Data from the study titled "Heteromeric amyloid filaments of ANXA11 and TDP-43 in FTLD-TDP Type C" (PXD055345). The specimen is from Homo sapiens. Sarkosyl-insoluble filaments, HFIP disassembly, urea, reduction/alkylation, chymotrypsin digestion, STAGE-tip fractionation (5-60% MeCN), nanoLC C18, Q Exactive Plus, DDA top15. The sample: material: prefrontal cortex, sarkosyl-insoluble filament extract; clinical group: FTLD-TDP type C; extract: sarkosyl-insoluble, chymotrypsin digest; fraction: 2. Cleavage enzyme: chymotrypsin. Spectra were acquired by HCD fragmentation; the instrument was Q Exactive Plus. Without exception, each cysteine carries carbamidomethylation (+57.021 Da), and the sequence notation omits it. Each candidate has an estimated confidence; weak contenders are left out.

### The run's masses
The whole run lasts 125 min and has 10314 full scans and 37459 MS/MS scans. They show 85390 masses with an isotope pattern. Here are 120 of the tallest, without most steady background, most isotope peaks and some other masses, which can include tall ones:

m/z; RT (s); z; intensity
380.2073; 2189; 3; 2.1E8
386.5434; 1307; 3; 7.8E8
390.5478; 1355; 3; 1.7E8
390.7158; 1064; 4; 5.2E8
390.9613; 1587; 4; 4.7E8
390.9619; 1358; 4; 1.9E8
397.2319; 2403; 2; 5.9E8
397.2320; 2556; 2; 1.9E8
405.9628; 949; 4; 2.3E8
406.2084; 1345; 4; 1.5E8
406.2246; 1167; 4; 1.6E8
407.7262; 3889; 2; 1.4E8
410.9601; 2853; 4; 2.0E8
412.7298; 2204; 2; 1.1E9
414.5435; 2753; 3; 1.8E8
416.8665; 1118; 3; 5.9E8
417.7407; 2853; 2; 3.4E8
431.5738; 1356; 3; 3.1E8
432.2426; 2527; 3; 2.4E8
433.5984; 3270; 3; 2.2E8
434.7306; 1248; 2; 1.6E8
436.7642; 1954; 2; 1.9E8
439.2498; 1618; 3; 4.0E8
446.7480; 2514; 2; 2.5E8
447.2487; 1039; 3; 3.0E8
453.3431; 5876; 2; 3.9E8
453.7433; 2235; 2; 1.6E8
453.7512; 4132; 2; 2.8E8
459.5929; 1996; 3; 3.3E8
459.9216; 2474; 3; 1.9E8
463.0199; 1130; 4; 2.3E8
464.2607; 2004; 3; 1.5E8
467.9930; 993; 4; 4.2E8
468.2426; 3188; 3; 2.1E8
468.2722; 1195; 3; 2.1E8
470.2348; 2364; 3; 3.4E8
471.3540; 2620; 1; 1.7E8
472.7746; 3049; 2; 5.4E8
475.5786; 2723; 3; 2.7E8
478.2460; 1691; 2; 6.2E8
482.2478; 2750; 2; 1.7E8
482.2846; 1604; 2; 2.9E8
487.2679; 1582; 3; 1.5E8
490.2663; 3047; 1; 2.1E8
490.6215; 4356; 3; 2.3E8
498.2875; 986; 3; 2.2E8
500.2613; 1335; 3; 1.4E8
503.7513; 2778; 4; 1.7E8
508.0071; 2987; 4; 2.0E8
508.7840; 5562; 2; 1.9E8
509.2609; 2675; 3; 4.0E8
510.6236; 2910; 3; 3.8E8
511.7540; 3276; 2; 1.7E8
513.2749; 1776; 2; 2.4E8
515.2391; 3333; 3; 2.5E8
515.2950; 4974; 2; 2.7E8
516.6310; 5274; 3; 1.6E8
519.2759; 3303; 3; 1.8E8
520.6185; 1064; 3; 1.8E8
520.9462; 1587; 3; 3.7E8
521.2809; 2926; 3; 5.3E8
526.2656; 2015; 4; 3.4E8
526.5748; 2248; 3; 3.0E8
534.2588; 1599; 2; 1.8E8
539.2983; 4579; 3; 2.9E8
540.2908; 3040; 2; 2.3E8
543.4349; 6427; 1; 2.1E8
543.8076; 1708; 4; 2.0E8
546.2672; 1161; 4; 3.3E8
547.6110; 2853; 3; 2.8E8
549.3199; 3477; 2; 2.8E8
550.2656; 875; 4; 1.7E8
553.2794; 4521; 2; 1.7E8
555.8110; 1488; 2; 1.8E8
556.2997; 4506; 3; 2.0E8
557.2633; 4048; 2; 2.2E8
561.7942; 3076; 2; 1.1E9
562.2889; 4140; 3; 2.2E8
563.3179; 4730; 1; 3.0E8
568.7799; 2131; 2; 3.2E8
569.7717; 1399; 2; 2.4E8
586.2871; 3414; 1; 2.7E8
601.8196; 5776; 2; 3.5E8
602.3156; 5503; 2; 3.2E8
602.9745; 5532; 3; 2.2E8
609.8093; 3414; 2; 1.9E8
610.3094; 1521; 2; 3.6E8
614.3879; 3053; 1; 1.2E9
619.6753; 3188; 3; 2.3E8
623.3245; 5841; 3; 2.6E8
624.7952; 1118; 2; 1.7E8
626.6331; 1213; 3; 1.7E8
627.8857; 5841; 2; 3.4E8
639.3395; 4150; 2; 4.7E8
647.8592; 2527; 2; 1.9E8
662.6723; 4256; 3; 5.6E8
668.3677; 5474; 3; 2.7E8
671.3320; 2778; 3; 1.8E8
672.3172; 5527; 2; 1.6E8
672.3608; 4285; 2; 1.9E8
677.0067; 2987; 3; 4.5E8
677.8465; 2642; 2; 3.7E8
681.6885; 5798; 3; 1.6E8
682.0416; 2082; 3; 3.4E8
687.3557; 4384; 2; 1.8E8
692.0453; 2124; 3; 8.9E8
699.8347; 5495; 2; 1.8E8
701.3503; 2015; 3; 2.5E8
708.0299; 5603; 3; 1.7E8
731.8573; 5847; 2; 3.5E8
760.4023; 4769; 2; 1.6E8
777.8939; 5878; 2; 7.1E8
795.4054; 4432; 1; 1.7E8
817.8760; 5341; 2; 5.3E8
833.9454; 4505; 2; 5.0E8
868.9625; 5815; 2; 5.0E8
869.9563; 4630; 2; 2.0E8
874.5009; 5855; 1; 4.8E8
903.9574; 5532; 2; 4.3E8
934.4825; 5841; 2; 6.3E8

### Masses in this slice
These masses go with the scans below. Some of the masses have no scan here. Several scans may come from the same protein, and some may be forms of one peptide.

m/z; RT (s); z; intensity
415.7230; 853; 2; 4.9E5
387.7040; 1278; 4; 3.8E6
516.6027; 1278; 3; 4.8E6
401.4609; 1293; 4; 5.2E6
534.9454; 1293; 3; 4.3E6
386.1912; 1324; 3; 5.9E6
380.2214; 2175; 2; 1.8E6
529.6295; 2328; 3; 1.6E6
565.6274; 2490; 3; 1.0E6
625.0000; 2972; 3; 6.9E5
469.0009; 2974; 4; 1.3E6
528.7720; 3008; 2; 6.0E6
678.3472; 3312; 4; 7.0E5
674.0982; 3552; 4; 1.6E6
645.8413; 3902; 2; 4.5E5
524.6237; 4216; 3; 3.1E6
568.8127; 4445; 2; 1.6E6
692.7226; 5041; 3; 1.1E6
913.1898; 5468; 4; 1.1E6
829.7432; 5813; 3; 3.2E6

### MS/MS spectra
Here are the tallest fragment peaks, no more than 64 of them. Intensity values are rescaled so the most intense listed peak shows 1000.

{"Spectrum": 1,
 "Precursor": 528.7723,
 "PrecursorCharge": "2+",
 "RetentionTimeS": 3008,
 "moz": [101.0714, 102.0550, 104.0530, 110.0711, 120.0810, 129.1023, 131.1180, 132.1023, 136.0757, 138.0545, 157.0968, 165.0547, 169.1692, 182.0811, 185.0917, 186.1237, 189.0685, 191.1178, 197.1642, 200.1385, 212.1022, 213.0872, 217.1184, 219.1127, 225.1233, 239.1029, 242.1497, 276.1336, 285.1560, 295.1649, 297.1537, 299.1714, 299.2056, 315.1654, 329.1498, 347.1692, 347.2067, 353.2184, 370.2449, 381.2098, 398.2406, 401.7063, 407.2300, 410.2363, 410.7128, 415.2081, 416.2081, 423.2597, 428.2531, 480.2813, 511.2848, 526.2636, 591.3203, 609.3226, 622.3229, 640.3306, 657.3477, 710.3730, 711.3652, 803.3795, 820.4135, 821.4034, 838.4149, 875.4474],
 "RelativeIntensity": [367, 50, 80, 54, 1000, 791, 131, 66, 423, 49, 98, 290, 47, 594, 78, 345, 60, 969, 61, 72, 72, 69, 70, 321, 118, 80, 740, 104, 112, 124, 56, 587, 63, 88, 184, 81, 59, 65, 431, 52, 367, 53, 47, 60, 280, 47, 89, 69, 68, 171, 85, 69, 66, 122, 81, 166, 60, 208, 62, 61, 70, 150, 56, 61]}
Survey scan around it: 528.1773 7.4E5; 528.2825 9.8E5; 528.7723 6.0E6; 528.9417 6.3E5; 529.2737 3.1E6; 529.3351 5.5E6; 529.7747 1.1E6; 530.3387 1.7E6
Top hit: AFQTEGKLY
Probability: 99%
Protein: Ribosomal protein S6 kinase alpha-2 (RPS6KA2, Q15349) (or a close relative)
Marked peaks: [(101.0714, "immonium Q"), (102.0550, "immonium E"), (120.0810, "immonium F"), (136.0757, "immonium Y"), (182.0811, "y1"), (186.1237, "int(GK)"), (191.1178, "a2"), (219.1127, "b2"), (276.1336, "int(FQ)"), (295.1649, "y2"), (297.1537, "int(EGK-H2O)"), (299.2056, "int(GKL)"), (315.1654, "int(EGK)"), (347.1692, "b3"), (410.7128, "y7-H2O++"), (423.2597, "y3"), (428.2531, "int(EGKL)"), (480.2813, "y4"), (609.3226, "y5"), (710.3730, "y6"), (820.4135, "y7-H2O"), (821.4034, "y7-NH3")]

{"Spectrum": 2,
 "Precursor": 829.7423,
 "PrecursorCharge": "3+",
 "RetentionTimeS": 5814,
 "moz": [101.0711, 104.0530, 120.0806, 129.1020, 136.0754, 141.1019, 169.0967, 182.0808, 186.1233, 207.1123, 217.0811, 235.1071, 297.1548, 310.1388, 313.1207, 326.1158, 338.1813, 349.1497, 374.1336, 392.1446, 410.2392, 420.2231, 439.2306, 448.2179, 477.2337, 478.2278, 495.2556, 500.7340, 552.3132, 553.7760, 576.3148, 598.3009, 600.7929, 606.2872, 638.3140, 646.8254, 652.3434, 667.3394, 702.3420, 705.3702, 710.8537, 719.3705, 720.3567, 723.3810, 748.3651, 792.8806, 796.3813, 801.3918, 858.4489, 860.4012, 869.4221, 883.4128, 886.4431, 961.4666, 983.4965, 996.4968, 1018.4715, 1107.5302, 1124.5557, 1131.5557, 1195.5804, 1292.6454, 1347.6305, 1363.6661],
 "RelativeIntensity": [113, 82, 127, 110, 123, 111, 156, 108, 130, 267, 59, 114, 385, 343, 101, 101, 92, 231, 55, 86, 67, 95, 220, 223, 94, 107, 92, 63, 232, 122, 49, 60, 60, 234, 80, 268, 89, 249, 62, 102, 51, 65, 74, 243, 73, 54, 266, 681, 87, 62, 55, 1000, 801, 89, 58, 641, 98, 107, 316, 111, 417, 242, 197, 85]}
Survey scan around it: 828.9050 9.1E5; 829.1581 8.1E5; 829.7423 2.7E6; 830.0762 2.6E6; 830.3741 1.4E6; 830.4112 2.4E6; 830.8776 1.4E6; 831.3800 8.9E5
Top hit: SFNVKFYPPDPAQLSEDITRY
Probability: 99%
Protein: Band 4.1-like protein 3 (EPB41L3, Q9Y2J2)
Marked peaks: [(101.0711, "immonium Q"), (120.0806, "immonium F"), (136.0754, "immonium Y"), (141.1019, "int(PA-CO)"), (169.0967, "int(PA)"), (182.0808, "y1"), (207.1123, "a2"), (217.0811, "int(SE)"), (235.1071, "b2"), (297.1548, "int(PAQ)"), (310.1388, "int(PPD)"), (338.1813, "y2"), (349.1497, "b3"), (410.2392, "int(PAQL)"), (420.2231, "a4"), (439.2306, "y3"), (448.2179, "b4"), (478.2278, "int(PPDPA)"), (552.3132, "y4"), (553.7760, "y9-H2O++"), (576.3148, "b5"), (606.2872, "int(PPDPAQ)"), (667.3394, "y5"), (705.3702, "b6-H2O"), (723.3810, "b6"), (792.8806, "y14-NH3++"), (796.3813, "y6"), (801.3918, "y14++"), (858.4489, "a7"), (869.4221, "b7-NH3"), (883.4128, "y7"), (886.4431, "b7"), (983.4965, "b8"), (996.4968, "y8"), (1107.5302, "y9-NH3"), (1124.5557, "y9"), (1195.5804, "b10"), (1363.6661, "b12")]

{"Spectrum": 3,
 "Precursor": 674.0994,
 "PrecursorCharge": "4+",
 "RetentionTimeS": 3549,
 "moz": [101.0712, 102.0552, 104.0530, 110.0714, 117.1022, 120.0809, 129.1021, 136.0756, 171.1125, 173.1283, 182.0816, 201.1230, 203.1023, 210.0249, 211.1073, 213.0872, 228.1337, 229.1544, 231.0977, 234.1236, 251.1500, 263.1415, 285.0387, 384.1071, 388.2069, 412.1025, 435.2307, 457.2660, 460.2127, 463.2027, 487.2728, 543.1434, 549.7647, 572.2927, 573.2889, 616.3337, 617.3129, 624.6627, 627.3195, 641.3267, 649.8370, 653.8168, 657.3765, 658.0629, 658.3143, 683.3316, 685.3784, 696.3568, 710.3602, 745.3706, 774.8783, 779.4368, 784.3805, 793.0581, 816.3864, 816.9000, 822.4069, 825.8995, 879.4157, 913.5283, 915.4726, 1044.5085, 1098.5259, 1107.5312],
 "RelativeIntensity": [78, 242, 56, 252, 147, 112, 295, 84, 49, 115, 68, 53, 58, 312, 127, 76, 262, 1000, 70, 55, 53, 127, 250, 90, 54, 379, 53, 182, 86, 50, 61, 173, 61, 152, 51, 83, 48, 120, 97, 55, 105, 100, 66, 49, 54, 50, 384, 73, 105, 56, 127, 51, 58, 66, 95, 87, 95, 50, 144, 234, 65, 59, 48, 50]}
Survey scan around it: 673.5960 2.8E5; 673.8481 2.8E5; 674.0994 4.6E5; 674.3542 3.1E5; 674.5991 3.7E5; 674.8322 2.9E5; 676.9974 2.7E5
Top hit: VQKMETKTESSGIETEPTVHHLPL with an M+2 precursor
Probability: 90%
Protein: Band 4.1-like protein 3 (EPB41L3, Q9Y2J2)
Marked peaks: [(101.0712, "immonium Q"), (102.0552, "immonium E"), (104.0530, "immonium M"), (110.0714, "immonium H"), (211.1073, "b2-NH3"), (228.1337, "b2"), (229.1544, "y2"), (388.2069, "int(HHL)"), (457.2660, "y8++"), (487.2728, "b4"), (572.2927, "int(PTVHH)"), (653.8168, "b12++"), (685.3784, "int(PTVHHL)"), (710.3602, "b13++"), (774.8783, "b14++"), (816.9000, "b15-NH3++"), (913.5283, "y8"), (1098.5259, "b20-NH3++")]

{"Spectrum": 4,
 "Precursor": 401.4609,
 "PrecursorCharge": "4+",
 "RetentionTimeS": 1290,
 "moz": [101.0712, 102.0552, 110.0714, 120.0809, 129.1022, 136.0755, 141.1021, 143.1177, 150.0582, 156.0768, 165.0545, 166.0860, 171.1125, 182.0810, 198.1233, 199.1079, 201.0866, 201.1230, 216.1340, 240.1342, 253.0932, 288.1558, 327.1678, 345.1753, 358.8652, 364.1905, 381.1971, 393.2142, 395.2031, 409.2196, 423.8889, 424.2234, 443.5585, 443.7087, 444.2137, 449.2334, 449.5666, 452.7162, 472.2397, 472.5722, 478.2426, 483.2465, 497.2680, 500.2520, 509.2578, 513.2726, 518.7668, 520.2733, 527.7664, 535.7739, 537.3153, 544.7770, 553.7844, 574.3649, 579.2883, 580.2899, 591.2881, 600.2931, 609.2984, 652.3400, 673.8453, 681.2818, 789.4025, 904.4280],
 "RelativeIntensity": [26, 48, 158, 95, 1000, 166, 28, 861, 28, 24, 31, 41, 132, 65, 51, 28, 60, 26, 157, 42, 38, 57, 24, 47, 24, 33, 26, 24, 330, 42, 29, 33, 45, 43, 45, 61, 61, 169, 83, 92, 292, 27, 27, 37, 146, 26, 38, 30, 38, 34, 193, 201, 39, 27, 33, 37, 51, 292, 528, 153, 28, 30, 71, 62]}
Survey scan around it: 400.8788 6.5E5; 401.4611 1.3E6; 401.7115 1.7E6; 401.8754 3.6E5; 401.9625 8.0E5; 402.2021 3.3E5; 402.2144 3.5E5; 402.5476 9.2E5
Top hit: GLSKEAIDHDKRAY
Probability: 99%
Protein: Ribosomal protein S6 kinase alpha-2 (RPS6KA2, Q15349)
Marked peaks: [(102.0552, "immonium E"), (110.0714, "immonium H"), (136.0755, "immonium Y"), (143.1177, "a2"), (171.1125, "b2"), (182.0810, "y1"), (198.1233, "int(SK-H2O)"), (201.0866, "int(EA)"), (201.1230, "int(LS)"), (216.1340, "int(SK)"), (240.1342, "b3-H2O"), (253.0932, "int(DH)"), (327.1678, "int(SKE-H2O)"), (345.1753, "int(SKE)"), (395.2031, "y6++"), (409.2196, "y3"), (443.7087, "y7-H2O++"), (444.2137, "y7-H2O++ M+1"), (449.2334, "y11+++"), (449.5666, "y11+++ M+1"), (452.7162, "y7++"), (478.2426, "y12+++"), (497.2680, "b5-H2O"), (500.2520, "y8-H2O++"), (509.2578, "y8++"), (535.7739, "y9-H2O++"), (537.3153, "y4"), (544.7770, "y9++"), (600.2931, "y10-H2O++"), (609.2984, "y10++"), (652.3400, "y5"), (789.4025, "y6"), (904.4280, "y7")]

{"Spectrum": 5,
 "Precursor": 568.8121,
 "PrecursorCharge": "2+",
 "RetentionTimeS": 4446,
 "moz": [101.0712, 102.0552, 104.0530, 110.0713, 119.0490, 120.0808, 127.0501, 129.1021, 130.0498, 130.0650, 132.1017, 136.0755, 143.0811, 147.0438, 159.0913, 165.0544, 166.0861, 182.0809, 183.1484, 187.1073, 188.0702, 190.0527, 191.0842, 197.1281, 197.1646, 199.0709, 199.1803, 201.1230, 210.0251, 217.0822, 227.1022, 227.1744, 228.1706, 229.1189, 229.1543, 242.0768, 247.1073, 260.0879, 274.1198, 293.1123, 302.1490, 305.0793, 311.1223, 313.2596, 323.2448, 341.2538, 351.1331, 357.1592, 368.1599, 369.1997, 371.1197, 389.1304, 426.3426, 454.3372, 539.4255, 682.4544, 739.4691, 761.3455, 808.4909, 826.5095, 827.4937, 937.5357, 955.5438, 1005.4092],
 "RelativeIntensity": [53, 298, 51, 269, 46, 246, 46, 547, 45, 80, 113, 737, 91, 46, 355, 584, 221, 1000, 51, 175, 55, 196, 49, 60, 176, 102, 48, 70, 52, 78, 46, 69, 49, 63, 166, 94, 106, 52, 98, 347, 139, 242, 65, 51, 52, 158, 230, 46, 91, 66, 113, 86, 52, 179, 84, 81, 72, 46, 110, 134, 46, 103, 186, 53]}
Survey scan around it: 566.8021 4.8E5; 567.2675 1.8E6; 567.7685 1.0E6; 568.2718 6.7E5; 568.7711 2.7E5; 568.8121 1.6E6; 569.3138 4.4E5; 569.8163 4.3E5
Top hit: KVILLDGSEY
Probability: 99%
Protein: Band 4.1-like protein 3 (EPB41L3, Q9Y2J2)
Marked peaks: [(102.0552, "immonium E"), (136.0755, "immonium Y"), (182.0809, "y1"), (228.1706, "b2"), (242.0768, "int(DGS-H2O)"), (260.0879, "int(DGS)"), (293.1123, "y2-H2O"), (311.1223, "y2"), (313.2596, "a3"), (323.2448, "b3-H2O"), (341.2538, "b3"), (389.1304, "int(DGSE)"), (426.3426, "a4"), (454.3372, "b4"), (682.4544, "b6"), (739.4691, "b7"), (808.4909, "b8-H2O"), (826.5095, "b8"), (937.5357, "b9-H2O"), (955.5438, "b9")]

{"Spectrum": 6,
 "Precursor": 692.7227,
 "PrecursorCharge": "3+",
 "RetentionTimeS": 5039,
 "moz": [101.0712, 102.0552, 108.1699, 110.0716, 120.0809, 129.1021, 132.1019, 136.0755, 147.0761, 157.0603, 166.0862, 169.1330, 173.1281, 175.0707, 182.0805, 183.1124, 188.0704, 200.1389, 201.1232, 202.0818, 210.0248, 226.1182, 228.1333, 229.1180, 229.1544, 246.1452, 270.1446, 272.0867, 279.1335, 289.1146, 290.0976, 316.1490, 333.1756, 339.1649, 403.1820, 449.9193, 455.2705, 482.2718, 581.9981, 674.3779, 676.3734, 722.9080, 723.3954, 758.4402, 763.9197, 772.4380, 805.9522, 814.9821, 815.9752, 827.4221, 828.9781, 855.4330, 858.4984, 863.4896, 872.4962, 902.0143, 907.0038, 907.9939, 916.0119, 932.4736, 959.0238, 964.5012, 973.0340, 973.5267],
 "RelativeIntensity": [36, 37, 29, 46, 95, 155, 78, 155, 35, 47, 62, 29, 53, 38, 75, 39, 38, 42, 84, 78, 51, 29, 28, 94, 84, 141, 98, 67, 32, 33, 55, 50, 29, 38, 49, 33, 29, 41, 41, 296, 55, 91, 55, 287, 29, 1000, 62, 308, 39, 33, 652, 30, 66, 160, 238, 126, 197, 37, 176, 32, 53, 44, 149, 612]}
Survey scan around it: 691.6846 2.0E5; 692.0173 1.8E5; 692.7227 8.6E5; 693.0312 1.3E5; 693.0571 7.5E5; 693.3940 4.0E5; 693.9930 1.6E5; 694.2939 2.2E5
Top hit: ALNRTPQAPRLEPVLSSNL
Probability: 90%
Protein: Ribosomal protein S6 kinase alpha-2 (RPS6KA2, Q15349)
Marked peaks: [(101.0712, "immonium Q"), (102.0552, "immonium E"), (132.1019, "y1"), (147.0761, "int(SS-CO)"), (157.0603, "int(SS-H2O)"), (173.1281, "int(LS-CO)"), (175.0707, "int(SS)"), (183.1124, "int(LS-H2O)"), (201.1232, "int(LS)"), (202.0818, "int(SN)"), (226.1182, "int(PQ)"), (228.1333, "y2-H2O"), (229.1180, "y2-NH3"), (246.1452, "y2"), (289.1146, "int(SSN)"), (316.1490, "y3-NH3"), (333.1756, "y3"), (403.1820, "y4-NH3"), (455.2705, "b4"), (674.3779, "b12++"), (722.9080, "b13++"), (763.9197, "b14-NH3++"), (772.4380, "b14++"), (828.9781, "b15++"), (863.4896, "b16-H2O++"), (872.4962, "b16++"), (907.0038, "b17-H2O++"), (916.0119, "b17++"), (973.0340, "b18++")]

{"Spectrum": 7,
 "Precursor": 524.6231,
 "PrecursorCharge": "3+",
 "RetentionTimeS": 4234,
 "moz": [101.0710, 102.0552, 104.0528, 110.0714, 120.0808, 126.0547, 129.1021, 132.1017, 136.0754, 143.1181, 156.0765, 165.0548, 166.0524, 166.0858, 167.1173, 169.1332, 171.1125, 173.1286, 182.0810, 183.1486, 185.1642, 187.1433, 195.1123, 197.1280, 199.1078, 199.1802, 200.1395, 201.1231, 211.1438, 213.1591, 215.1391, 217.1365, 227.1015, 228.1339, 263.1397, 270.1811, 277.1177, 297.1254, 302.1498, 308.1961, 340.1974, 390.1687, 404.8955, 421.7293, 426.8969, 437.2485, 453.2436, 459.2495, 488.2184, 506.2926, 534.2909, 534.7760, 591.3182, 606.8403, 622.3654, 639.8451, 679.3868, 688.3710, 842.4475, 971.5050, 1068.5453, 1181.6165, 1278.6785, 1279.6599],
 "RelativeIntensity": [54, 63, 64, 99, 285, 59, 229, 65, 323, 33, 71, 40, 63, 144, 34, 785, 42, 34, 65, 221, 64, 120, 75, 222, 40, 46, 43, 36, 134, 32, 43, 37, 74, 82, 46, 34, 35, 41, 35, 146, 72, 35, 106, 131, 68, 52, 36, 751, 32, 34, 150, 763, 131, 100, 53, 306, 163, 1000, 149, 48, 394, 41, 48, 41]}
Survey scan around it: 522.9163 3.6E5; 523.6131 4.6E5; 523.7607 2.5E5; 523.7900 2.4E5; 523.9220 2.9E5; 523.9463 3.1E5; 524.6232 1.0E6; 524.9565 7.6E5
Top hit: PVPPLPEYGGKVRY
Probability: 99%
Protein: ATP synthase peripheral stalk subunit b, mitochondrial (ATP5PB, P24539)
Marked peaks: [(102.0552, "immonium E"), (136.0754, "immonium Y"), (167.1173, "int(PP-CO)"), (169.1332, "a2"), (182.0810, "y1"), (183.1486, "int(PL-CO)"), (195.1123, "int(PP)"), (197.1280, "b2"), (199.1078, "int(PE-CO)"), (211.1438, "int(PL)"), (227.1015, "int(PE)"), (308.1961, "int(PPL)"), (340.1974, "y6++"), (421.7293, "y7++"), (426.8969, "y11+++"), (437.2485, "y3"), (459.2495, "y12+++"), (534.2909, "int(PPLPE)"), (534.7760, "y9++"), (591.3182, "y10++"), (622.3654, "y5"), (639.8451, "y11++"), (679.3868, "y6"), (688.3710, "y12++"), (842.4475, "y7"), (1068.5453, "y9"), (1278.6785, "y11")]

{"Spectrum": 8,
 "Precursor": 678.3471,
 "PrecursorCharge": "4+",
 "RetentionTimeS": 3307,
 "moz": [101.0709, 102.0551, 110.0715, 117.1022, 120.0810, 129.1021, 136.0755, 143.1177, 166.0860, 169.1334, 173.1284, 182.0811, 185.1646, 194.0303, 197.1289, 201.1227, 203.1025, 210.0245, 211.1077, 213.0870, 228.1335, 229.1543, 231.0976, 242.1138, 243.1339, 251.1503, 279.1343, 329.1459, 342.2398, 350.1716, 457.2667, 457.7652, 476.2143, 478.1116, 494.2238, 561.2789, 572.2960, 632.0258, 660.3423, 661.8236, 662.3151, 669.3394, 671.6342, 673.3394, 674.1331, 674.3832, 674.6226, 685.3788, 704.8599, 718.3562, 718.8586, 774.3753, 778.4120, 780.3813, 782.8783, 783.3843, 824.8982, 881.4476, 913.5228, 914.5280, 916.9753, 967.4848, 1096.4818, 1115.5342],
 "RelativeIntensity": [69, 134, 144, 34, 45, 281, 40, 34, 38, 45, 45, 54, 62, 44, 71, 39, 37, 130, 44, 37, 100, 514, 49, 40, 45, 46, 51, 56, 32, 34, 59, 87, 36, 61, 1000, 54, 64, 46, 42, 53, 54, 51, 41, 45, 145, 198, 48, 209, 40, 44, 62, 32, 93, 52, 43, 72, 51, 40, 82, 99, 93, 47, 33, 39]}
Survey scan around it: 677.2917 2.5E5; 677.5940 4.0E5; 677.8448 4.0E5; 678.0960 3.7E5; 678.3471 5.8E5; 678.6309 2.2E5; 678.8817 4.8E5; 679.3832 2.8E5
Top hit: VQKM(+15.99)ETKTESSGIETEPTVHHLPL with an M+3 precursor
Probability: 90%
Protein: Band 4.1-like protein 3 (EPB41L3, Q9Y2J2)
Marked peaks: [(101.0709, "immonium Q"), (102.0551, "immonium E"), (110.0715, "immonium H"), (211.1077, "b2-NH3"), (228.1335, "b2"), (229.1543, "y2"), (342.2398, "y3"), (457.2667, "y8++"), (457.7652, "y8++ M+1"), (572.2960, "int(PTVHH)"), (673.3394, "precursor-NH3++++"), (685.3788, "int(PTVHHL)"), (718.3562, "b13++"), (718.8586, "b13++ M+1"), (782.8783, "b14++"), (783.3843, "b14++ M+1"), (913.5228, "y8"), (914.5280, "y8 M+1")]

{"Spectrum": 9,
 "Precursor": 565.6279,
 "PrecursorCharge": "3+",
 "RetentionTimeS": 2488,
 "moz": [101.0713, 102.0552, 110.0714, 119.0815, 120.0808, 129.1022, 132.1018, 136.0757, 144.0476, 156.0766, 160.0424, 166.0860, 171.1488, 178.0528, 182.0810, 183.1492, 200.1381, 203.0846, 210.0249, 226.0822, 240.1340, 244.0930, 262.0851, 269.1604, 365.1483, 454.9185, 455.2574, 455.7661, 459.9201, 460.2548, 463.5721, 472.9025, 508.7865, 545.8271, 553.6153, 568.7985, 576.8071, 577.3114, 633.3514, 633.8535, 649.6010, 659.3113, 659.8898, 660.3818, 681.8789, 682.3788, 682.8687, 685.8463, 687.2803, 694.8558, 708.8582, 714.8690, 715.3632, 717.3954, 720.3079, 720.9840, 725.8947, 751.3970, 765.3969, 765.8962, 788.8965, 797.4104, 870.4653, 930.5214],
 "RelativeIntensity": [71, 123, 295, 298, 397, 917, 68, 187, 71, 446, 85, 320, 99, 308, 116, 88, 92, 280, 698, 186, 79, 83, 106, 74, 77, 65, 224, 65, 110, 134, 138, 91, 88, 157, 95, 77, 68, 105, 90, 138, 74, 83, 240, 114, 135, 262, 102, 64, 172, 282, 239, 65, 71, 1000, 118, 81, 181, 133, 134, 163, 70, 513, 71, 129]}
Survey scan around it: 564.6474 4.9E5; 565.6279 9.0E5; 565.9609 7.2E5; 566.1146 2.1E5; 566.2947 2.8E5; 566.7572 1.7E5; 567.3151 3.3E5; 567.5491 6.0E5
Top hit: TCDVEKRSRGQVLF
Probability: 99%
Protein: Band 4.1-like protein 3 (EPB41L3, Q9Y2J2)
Marked peaks: [(101.0713, "immonium Q"), (102.0552, "immonium E"), (120.0808, "immonium F"), (166.0860, "y1"), (262.0851, "b2"), (545.8271, "y9++"), (708.8582, "b12++"), (717.3954, "y12++"), (765.3969, "b13++"), (765.8962, "b13++ M+1"), (788.8965, "y13-NH3++"), (797.4104, "y13++")]

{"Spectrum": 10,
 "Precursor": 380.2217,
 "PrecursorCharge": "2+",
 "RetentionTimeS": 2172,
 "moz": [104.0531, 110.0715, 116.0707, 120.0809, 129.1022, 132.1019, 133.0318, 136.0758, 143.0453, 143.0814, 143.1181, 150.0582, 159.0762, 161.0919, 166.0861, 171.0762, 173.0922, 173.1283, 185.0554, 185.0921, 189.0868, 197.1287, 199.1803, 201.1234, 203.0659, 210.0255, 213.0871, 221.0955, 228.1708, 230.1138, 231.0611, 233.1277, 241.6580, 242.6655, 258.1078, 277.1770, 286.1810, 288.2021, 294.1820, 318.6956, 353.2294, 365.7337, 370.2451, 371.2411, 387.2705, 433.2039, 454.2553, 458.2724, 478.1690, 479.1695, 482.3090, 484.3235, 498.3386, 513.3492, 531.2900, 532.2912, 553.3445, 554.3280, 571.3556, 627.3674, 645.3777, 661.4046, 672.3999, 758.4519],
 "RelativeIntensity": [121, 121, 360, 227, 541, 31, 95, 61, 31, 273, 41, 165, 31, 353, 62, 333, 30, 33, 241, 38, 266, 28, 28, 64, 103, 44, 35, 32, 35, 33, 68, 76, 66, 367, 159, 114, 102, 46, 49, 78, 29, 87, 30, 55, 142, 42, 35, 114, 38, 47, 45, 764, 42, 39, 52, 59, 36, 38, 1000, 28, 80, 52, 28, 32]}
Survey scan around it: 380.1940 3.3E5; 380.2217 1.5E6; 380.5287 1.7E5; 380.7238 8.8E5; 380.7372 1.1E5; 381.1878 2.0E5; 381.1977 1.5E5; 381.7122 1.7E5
Top hit: STSPVRL
Probability: 99%
Protein: Band 4.1-like protein 3 (EPB41L3, Q9Y2J2)
Marked peaks: [(132.1019, "y1"), (161.0919, "a2"), (171.0762, "b2-H2O"), (185.0921, "int(SP)"), (189.0868, "b2"), (197.1287, "int(PV)"), (242.6655, "y4++"), (258.1078, "b3-H2O"), (277.1770, "y5-H2O++"), (286.1810, "y5++"), (288.2021, "y2"), (353.2294, "int(PVR)"), (370.2451, "y3-NH3"), (387.2705, "y3"), (484.3235, "y4"), (553.3445, "y5-H2O"), (554.3280, "y5-NH3"), (571.3556, "y5"), (672.3999, "y6")]

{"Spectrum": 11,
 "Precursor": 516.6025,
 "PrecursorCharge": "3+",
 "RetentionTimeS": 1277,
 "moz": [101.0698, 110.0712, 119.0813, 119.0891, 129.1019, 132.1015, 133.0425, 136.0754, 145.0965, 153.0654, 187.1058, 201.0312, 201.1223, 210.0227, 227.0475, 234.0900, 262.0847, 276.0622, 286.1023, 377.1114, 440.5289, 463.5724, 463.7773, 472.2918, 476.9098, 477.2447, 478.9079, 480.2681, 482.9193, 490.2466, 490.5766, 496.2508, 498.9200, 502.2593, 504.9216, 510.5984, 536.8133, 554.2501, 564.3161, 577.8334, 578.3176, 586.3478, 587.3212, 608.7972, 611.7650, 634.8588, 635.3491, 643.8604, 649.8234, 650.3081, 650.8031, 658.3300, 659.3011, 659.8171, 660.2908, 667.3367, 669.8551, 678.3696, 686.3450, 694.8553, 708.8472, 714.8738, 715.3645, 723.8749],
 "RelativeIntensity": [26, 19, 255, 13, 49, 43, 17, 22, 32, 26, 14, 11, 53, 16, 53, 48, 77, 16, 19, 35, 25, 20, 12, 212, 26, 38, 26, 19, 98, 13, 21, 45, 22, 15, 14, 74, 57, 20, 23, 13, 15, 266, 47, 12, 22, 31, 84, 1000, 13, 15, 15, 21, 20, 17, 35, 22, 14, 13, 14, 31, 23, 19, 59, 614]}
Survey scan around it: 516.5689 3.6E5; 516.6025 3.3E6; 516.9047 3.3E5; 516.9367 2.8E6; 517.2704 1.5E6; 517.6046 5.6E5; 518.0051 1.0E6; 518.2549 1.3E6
Compared with scan 9, this peptide measures about 147.08 Da lighter. Recurring here: that scan's b2 and b12++. Shifted by that mass, divided by the ion's charge: scan 9's y9++ to 472.2918 (y8++ here), y12++ to 643.8604 (y11++ here), y13++ to 723.8749 (y12++ here).
Top hit: TCDVEKRSRGQVL
Probability: 99%
Protein: Band 4.1-like protein 3 (EPB41L3, Q9Y2J2)
Marked peaks: [(101.0698, "immonium Q"), (132.1015, "y1"), (133.0425, "immonium C(cam)"), (234.0900, "a2"), (262.0847, "b2"), (276.0622, "int(CD)"), (377.1114, "b3"), (463.7773, "y8-NH3++"), (472.2918, "y8++"), (482.9193, "y12+++"), (510.5984, "precursor-H2O+++"), (536.8133, "y9++"), (577.8334, "y10-NH3++"), (586.3478, "y10++"), (634.8588, "y11-H2O++"), (635.3491, "y11-NH3++"), (643.8604, "y11++"), (650.3081, "b11-H2O++"), (650.8031, "b11-NH3++"), (708.8472, "b12++"), (714.8738, "y12-H2O++"), (715.3645, "y12-NH3++"), (723.8749, "y12++")]

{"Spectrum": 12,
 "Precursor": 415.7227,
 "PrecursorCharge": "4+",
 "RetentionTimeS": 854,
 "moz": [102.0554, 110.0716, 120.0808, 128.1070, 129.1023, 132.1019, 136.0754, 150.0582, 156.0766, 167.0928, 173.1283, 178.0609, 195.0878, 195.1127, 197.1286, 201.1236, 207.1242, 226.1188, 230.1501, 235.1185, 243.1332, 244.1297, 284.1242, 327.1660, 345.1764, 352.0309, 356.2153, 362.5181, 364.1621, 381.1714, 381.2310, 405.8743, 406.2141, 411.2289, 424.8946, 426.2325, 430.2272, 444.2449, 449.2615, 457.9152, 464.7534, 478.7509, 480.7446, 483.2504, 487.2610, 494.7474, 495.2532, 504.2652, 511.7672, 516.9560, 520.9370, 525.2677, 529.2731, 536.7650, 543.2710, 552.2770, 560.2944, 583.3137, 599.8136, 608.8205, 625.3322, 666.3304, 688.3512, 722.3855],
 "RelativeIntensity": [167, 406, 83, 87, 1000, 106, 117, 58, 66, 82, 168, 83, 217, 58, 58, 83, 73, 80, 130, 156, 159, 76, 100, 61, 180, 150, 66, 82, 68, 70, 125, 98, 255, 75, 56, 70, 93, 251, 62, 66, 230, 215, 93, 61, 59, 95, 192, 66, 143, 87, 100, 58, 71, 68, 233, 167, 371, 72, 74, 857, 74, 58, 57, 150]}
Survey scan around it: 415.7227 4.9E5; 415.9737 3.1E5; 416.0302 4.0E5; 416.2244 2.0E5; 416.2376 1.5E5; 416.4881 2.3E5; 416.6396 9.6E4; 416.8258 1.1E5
Top hit: VTKDPPHRPHPHEL
Probability: 98%
Protein: Transcription factor p65 (RELA, Q04206)
Marked peaks: [(102.0554, "immonium E"), (110.0716, "immonium H"), (132.1019, "y1"), (173.1283, "a2"), (201.1236, "b2"), (243.1332, "y2-H2O"), (327.1660, "int(TKD-H2O)"), (345.1764, "int(TKD)"), (364.1621, "int(PHE)"), (406.2141, "y10+++"), (426.2325, "b4-H2O"), (444.2449, "b4"), (487.2610, "y12+++"), (495.2532, "y4"), (511.7672, "y8++"), (520.9370, "y13+++"), (560.2944, "y9++"), (583.3137, "b10++"), (599.8136, "y10-H2O++"), (608.8205, "y10++"), (625.3322, "int(PHRPH)"), (666.3304, "y11++"), (722.3855, "int(PPHRPH)")]

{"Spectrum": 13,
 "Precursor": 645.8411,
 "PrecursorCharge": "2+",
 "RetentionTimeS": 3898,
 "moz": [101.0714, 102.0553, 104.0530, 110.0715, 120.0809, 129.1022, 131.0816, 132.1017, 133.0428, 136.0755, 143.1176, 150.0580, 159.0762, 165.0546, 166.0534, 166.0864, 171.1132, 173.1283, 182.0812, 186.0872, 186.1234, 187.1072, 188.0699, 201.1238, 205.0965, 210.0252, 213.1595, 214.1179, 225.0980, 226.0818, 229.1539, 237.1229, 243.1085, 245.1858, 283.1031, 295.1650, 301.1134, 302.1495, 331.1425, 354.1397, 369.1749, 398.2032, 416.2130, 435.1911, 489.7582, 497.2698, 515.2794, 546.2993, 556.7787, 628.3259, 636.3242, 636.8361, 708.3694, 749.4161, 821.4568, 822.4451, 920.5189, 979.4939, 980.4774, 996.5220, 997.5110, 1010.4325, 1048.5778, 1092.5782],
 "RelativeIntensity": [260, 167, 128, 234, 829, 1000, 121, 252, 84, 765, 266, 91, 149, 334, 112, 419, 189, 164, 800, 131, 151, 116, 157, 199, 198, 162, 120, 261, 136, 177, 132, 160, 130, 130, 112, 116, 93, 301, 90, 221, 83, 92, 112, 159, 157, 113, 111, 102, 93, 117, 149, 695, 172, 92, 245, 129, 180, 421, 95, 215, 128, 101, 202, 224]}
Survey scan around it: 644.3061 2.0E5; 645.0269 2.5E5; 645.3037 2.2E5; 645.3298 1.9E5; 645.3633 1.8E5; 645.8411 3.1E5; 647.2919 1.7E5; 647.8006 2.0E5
Top hit: QNQVLREAGLY
Probability: 99%
Protein: N-alpha-acetyltransferase 15, NatA auxiliary subunit (NAA15, Q9BXJ9)
Marked peaks: [(101.0714, "a1"), (102.0553, "immonium E"), (136.0755, "immonium Y"), (182.0812, "y1"), (225.0980, "b2-H2O"), (226.0818, "b2-NH3"), (243.1085, "b2"), (295.1650, "y2"), (354.1397, "b3-NH3"), (489.7582, "b9-H2O++"), (546.2993, "b10-H2O++"), (636.8361, "precursor-H2O++"), (708.3694, "y6"), (821.4568, "y7"), (920.5189, "y8"), (979.4939, "b9-NH3"), (996.5220, "b9"), (1048.5778, "y9"), (1092.5782, "b10-NH3")]

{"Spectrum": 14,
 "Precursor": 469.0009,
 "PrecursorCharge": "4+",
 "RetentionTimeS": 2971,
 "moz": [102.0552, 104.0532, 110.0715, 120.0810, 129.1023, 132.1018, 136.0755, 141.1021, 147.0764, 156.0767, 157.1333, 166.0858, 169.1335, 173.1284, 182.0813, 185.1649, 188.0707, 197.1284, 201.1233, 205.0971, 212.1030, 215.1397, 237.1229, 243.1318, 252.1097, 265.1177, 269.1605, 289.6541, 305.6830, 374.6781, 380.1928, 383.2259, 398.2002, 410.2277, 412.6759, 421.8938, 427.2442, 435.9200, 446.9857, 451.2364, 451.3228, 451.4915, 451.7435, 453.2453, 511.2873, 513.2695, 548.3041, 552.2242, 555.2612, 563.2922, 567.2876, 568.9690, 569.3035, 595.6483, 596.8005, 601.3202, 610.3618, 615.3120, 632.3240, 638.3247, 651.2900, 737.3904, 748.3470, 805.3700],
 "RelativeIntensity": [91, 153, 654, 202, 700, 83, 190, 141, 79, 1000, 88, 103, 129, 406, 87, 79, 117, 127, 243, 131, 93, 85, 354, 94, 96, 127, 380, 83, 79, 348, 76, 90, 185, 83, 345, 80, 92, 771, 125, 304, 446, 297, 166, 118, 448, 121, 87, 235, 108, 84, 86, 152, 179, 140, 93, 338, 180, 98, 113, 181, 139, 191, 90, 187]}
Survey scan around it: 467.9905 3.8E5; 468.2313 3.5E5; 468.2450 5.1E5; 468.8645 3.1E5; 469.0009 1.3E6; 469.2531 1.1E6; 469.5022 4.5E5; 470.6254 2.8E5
Top hit: APNHTKELEDKVIELH
Probability: 99%
Protein: Band 4.1-like protein 3 (EPB41L3, Q9Y2J2)
Marked peaks: [(102.0552, "immonium E"), (110.0715, "immonium H"), (141.1021, "a2"), (156.0767, "y1"), (269.1605, "y2"), (305.6830, "y5++"), (380.1928, "y3-H2O"), (398.2002, "y3"), (427.2442, "y7++"), (511.2873, "y4"), (548.3041, "y9++"), (568.9690, "y14+++"), (569.3035, "y14+++ M+1"), (601.3202, "y15+++"), (610.3618, "y5"), (632.3240, "b11++")]

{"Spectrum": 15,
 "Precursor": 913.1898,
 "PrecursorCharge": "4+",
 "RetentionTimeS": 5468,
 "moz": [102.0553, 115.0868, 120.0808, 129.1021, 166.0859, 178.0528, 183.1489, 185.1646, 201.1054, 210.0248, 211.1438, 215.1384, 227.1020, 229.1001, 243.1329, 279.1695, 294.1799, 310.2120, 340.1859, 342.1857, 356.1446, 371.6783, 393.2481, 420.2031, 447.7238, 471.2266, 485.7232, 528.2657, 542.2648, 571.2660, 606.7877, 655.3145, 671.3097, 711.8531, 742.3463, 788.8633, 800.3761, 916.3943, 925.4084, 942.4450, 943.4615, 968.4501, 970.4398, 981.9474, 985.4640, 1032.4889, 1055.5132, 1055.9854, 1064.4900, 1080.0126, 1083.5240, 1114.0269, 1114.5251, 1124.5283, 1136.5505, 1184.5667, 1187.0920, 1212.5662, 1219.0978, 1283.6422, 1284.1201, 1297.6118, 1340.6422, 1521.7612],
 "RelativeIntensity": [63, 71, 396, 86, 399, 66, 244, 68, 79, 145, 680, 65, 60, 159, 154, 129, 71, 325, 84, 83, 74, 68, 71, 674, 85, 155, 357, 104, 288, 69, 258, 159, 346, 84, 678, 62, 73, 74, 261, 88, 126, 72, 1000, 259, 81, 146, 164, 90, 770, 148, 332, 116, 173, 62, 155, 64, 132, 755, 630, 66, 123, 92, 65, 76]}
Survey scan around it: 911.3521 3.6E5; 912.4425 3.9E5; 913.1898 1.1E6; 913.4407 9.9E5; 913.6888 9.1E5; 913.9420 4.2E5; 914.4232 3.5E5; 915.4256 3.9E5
Top hit: AARQEDAPMIEPLVPEETKQSSGEKLM(+15.99)DGSEIF with an M+1 precursor
Probability: 90%
Protein: Band 4.1-like protein 3 (EPB41L3, Q9Y2J2)
Marked peaks: [(102.0553, "immonium E"), (115.0868, "a2"), (120.0808, "immonium F"), (166.0859, "y1"), (183.1489, "int(PL-CO)"), (201.1054, "int(PM-CO)"), (211.1438, "int(PL)"), (215.1384, "int(IE-CO)"), (227.1020, "int(EP)"), (229.1001, "int(PM)"), (243.1329, "int(IE)"), (279.1695, "y2"), (310.2120, "int(PLV)"), (340.1859, "int(IEP)"), (342.1857, "int(PMI)"), (356.1446, "int(PEE)"), (371.6783, "b7++"), (420.2031, "b8++"), (471.2266, "int(PMIE)"), (485.7232, "b9++"), (542.2648, "b10++"), (606.7877, "b11++"), (655.3145, "b12++"), (671.3097, "b6"), (711.8531, "b13++"), (742.3463, "b7"), (942.4450, "y17-H2O++"), (970.4398, "b9"), (1032.4889, "y19-CH4SO++"), (1055.5132, "y9"), (1055.9854, "y19-NH3++"), (1064.4900, "y19++"), (1083.5240, "b10"), (1114.0269, "y20++"), (1114.5251, "y20++ M+1"), (1184.5667, "a11"), (1187.0920, "y22-CH4SO++"), (1212.5662, "b11"), (1219.0978, "y22++"), (1297.6118, "b24++"), (1521.7612, "b14")]

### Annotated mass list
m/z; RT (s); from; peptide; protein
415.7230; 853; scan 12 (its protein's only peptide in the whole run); VTKDPPHRPHPHEL; RELA (rests on one peptide)
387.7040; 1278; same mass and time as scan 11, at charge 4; TCDVEKRSRGQVL; EPB41L3
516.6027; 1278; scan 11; TCDVEKRSRGQVL; EPB41L3
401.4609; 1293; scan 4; GLSKEAIDHDKRAY; RPS6KA2
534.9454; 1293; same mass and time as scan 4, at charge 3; GLSKEAIDHDKRAY; RPS6KA2
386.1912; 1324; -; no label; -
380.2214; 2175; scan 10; STSPVRL; EPB41L3
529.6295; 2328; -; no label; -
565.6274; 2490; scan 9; TCDVEKRSRGQVLF; EPB41L3
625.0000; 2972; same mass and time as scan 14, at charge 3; APNHTKELEDKVIELH; EPB41L3
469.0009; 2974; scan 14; APNHTKELEDKVIELH; EPB41L3
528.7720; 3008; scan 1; AFQTEGKLY; RPS6KA2 (or a close relative)
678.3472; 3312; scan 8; VQKM(+15.99)ETKTESSGIETEPTVHHLPL with an M+3 precursor; EPB41L3
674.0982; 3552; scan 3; VQKMETKTESSGIETEPTVHHLPL with an M+2 precursor; EPB41L3
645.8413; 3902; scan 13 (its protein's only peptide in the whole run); QNQVLREAGLY; NAA15 (rests on one peptide)
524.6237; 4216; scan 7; PVPPLPEYGGKVRY; ATP5PB
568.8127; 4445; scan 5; KVILLDGSEY; EPB41L3
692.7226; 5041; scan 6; ALNRTPQAPRLEPVLSSNL; RPS6KA2
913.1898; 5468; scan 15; AARQEDAPMIEPLVPEETKQSSGEKLM(+15.99)DGSEIF with an M+1 precursor; EPB41L3
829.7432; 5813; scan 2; SFNVKFYPPDPAQLSEDITRY; EPB41L3

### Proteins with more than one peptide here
- Scans 1, 4 and 6: 3 peptides of Ribosomal protein S6 kinase alpha-2 (RPS6KA2, Q15349). These scans cover residues 127-135, 204-217 and 701-719 of its 733 residues. 1 of the peptides could also come from a close relative.
- Scans 2, 3, 5, 8, 9, 10, 11, 14 and 15: 8 peptides of Band 4.1-like protein 3 (EPB41L3, Q9Y2J2). These scans cover residues 113-136, 183-203, 256-271, 760-799 and 823-846 of its 1087 residues.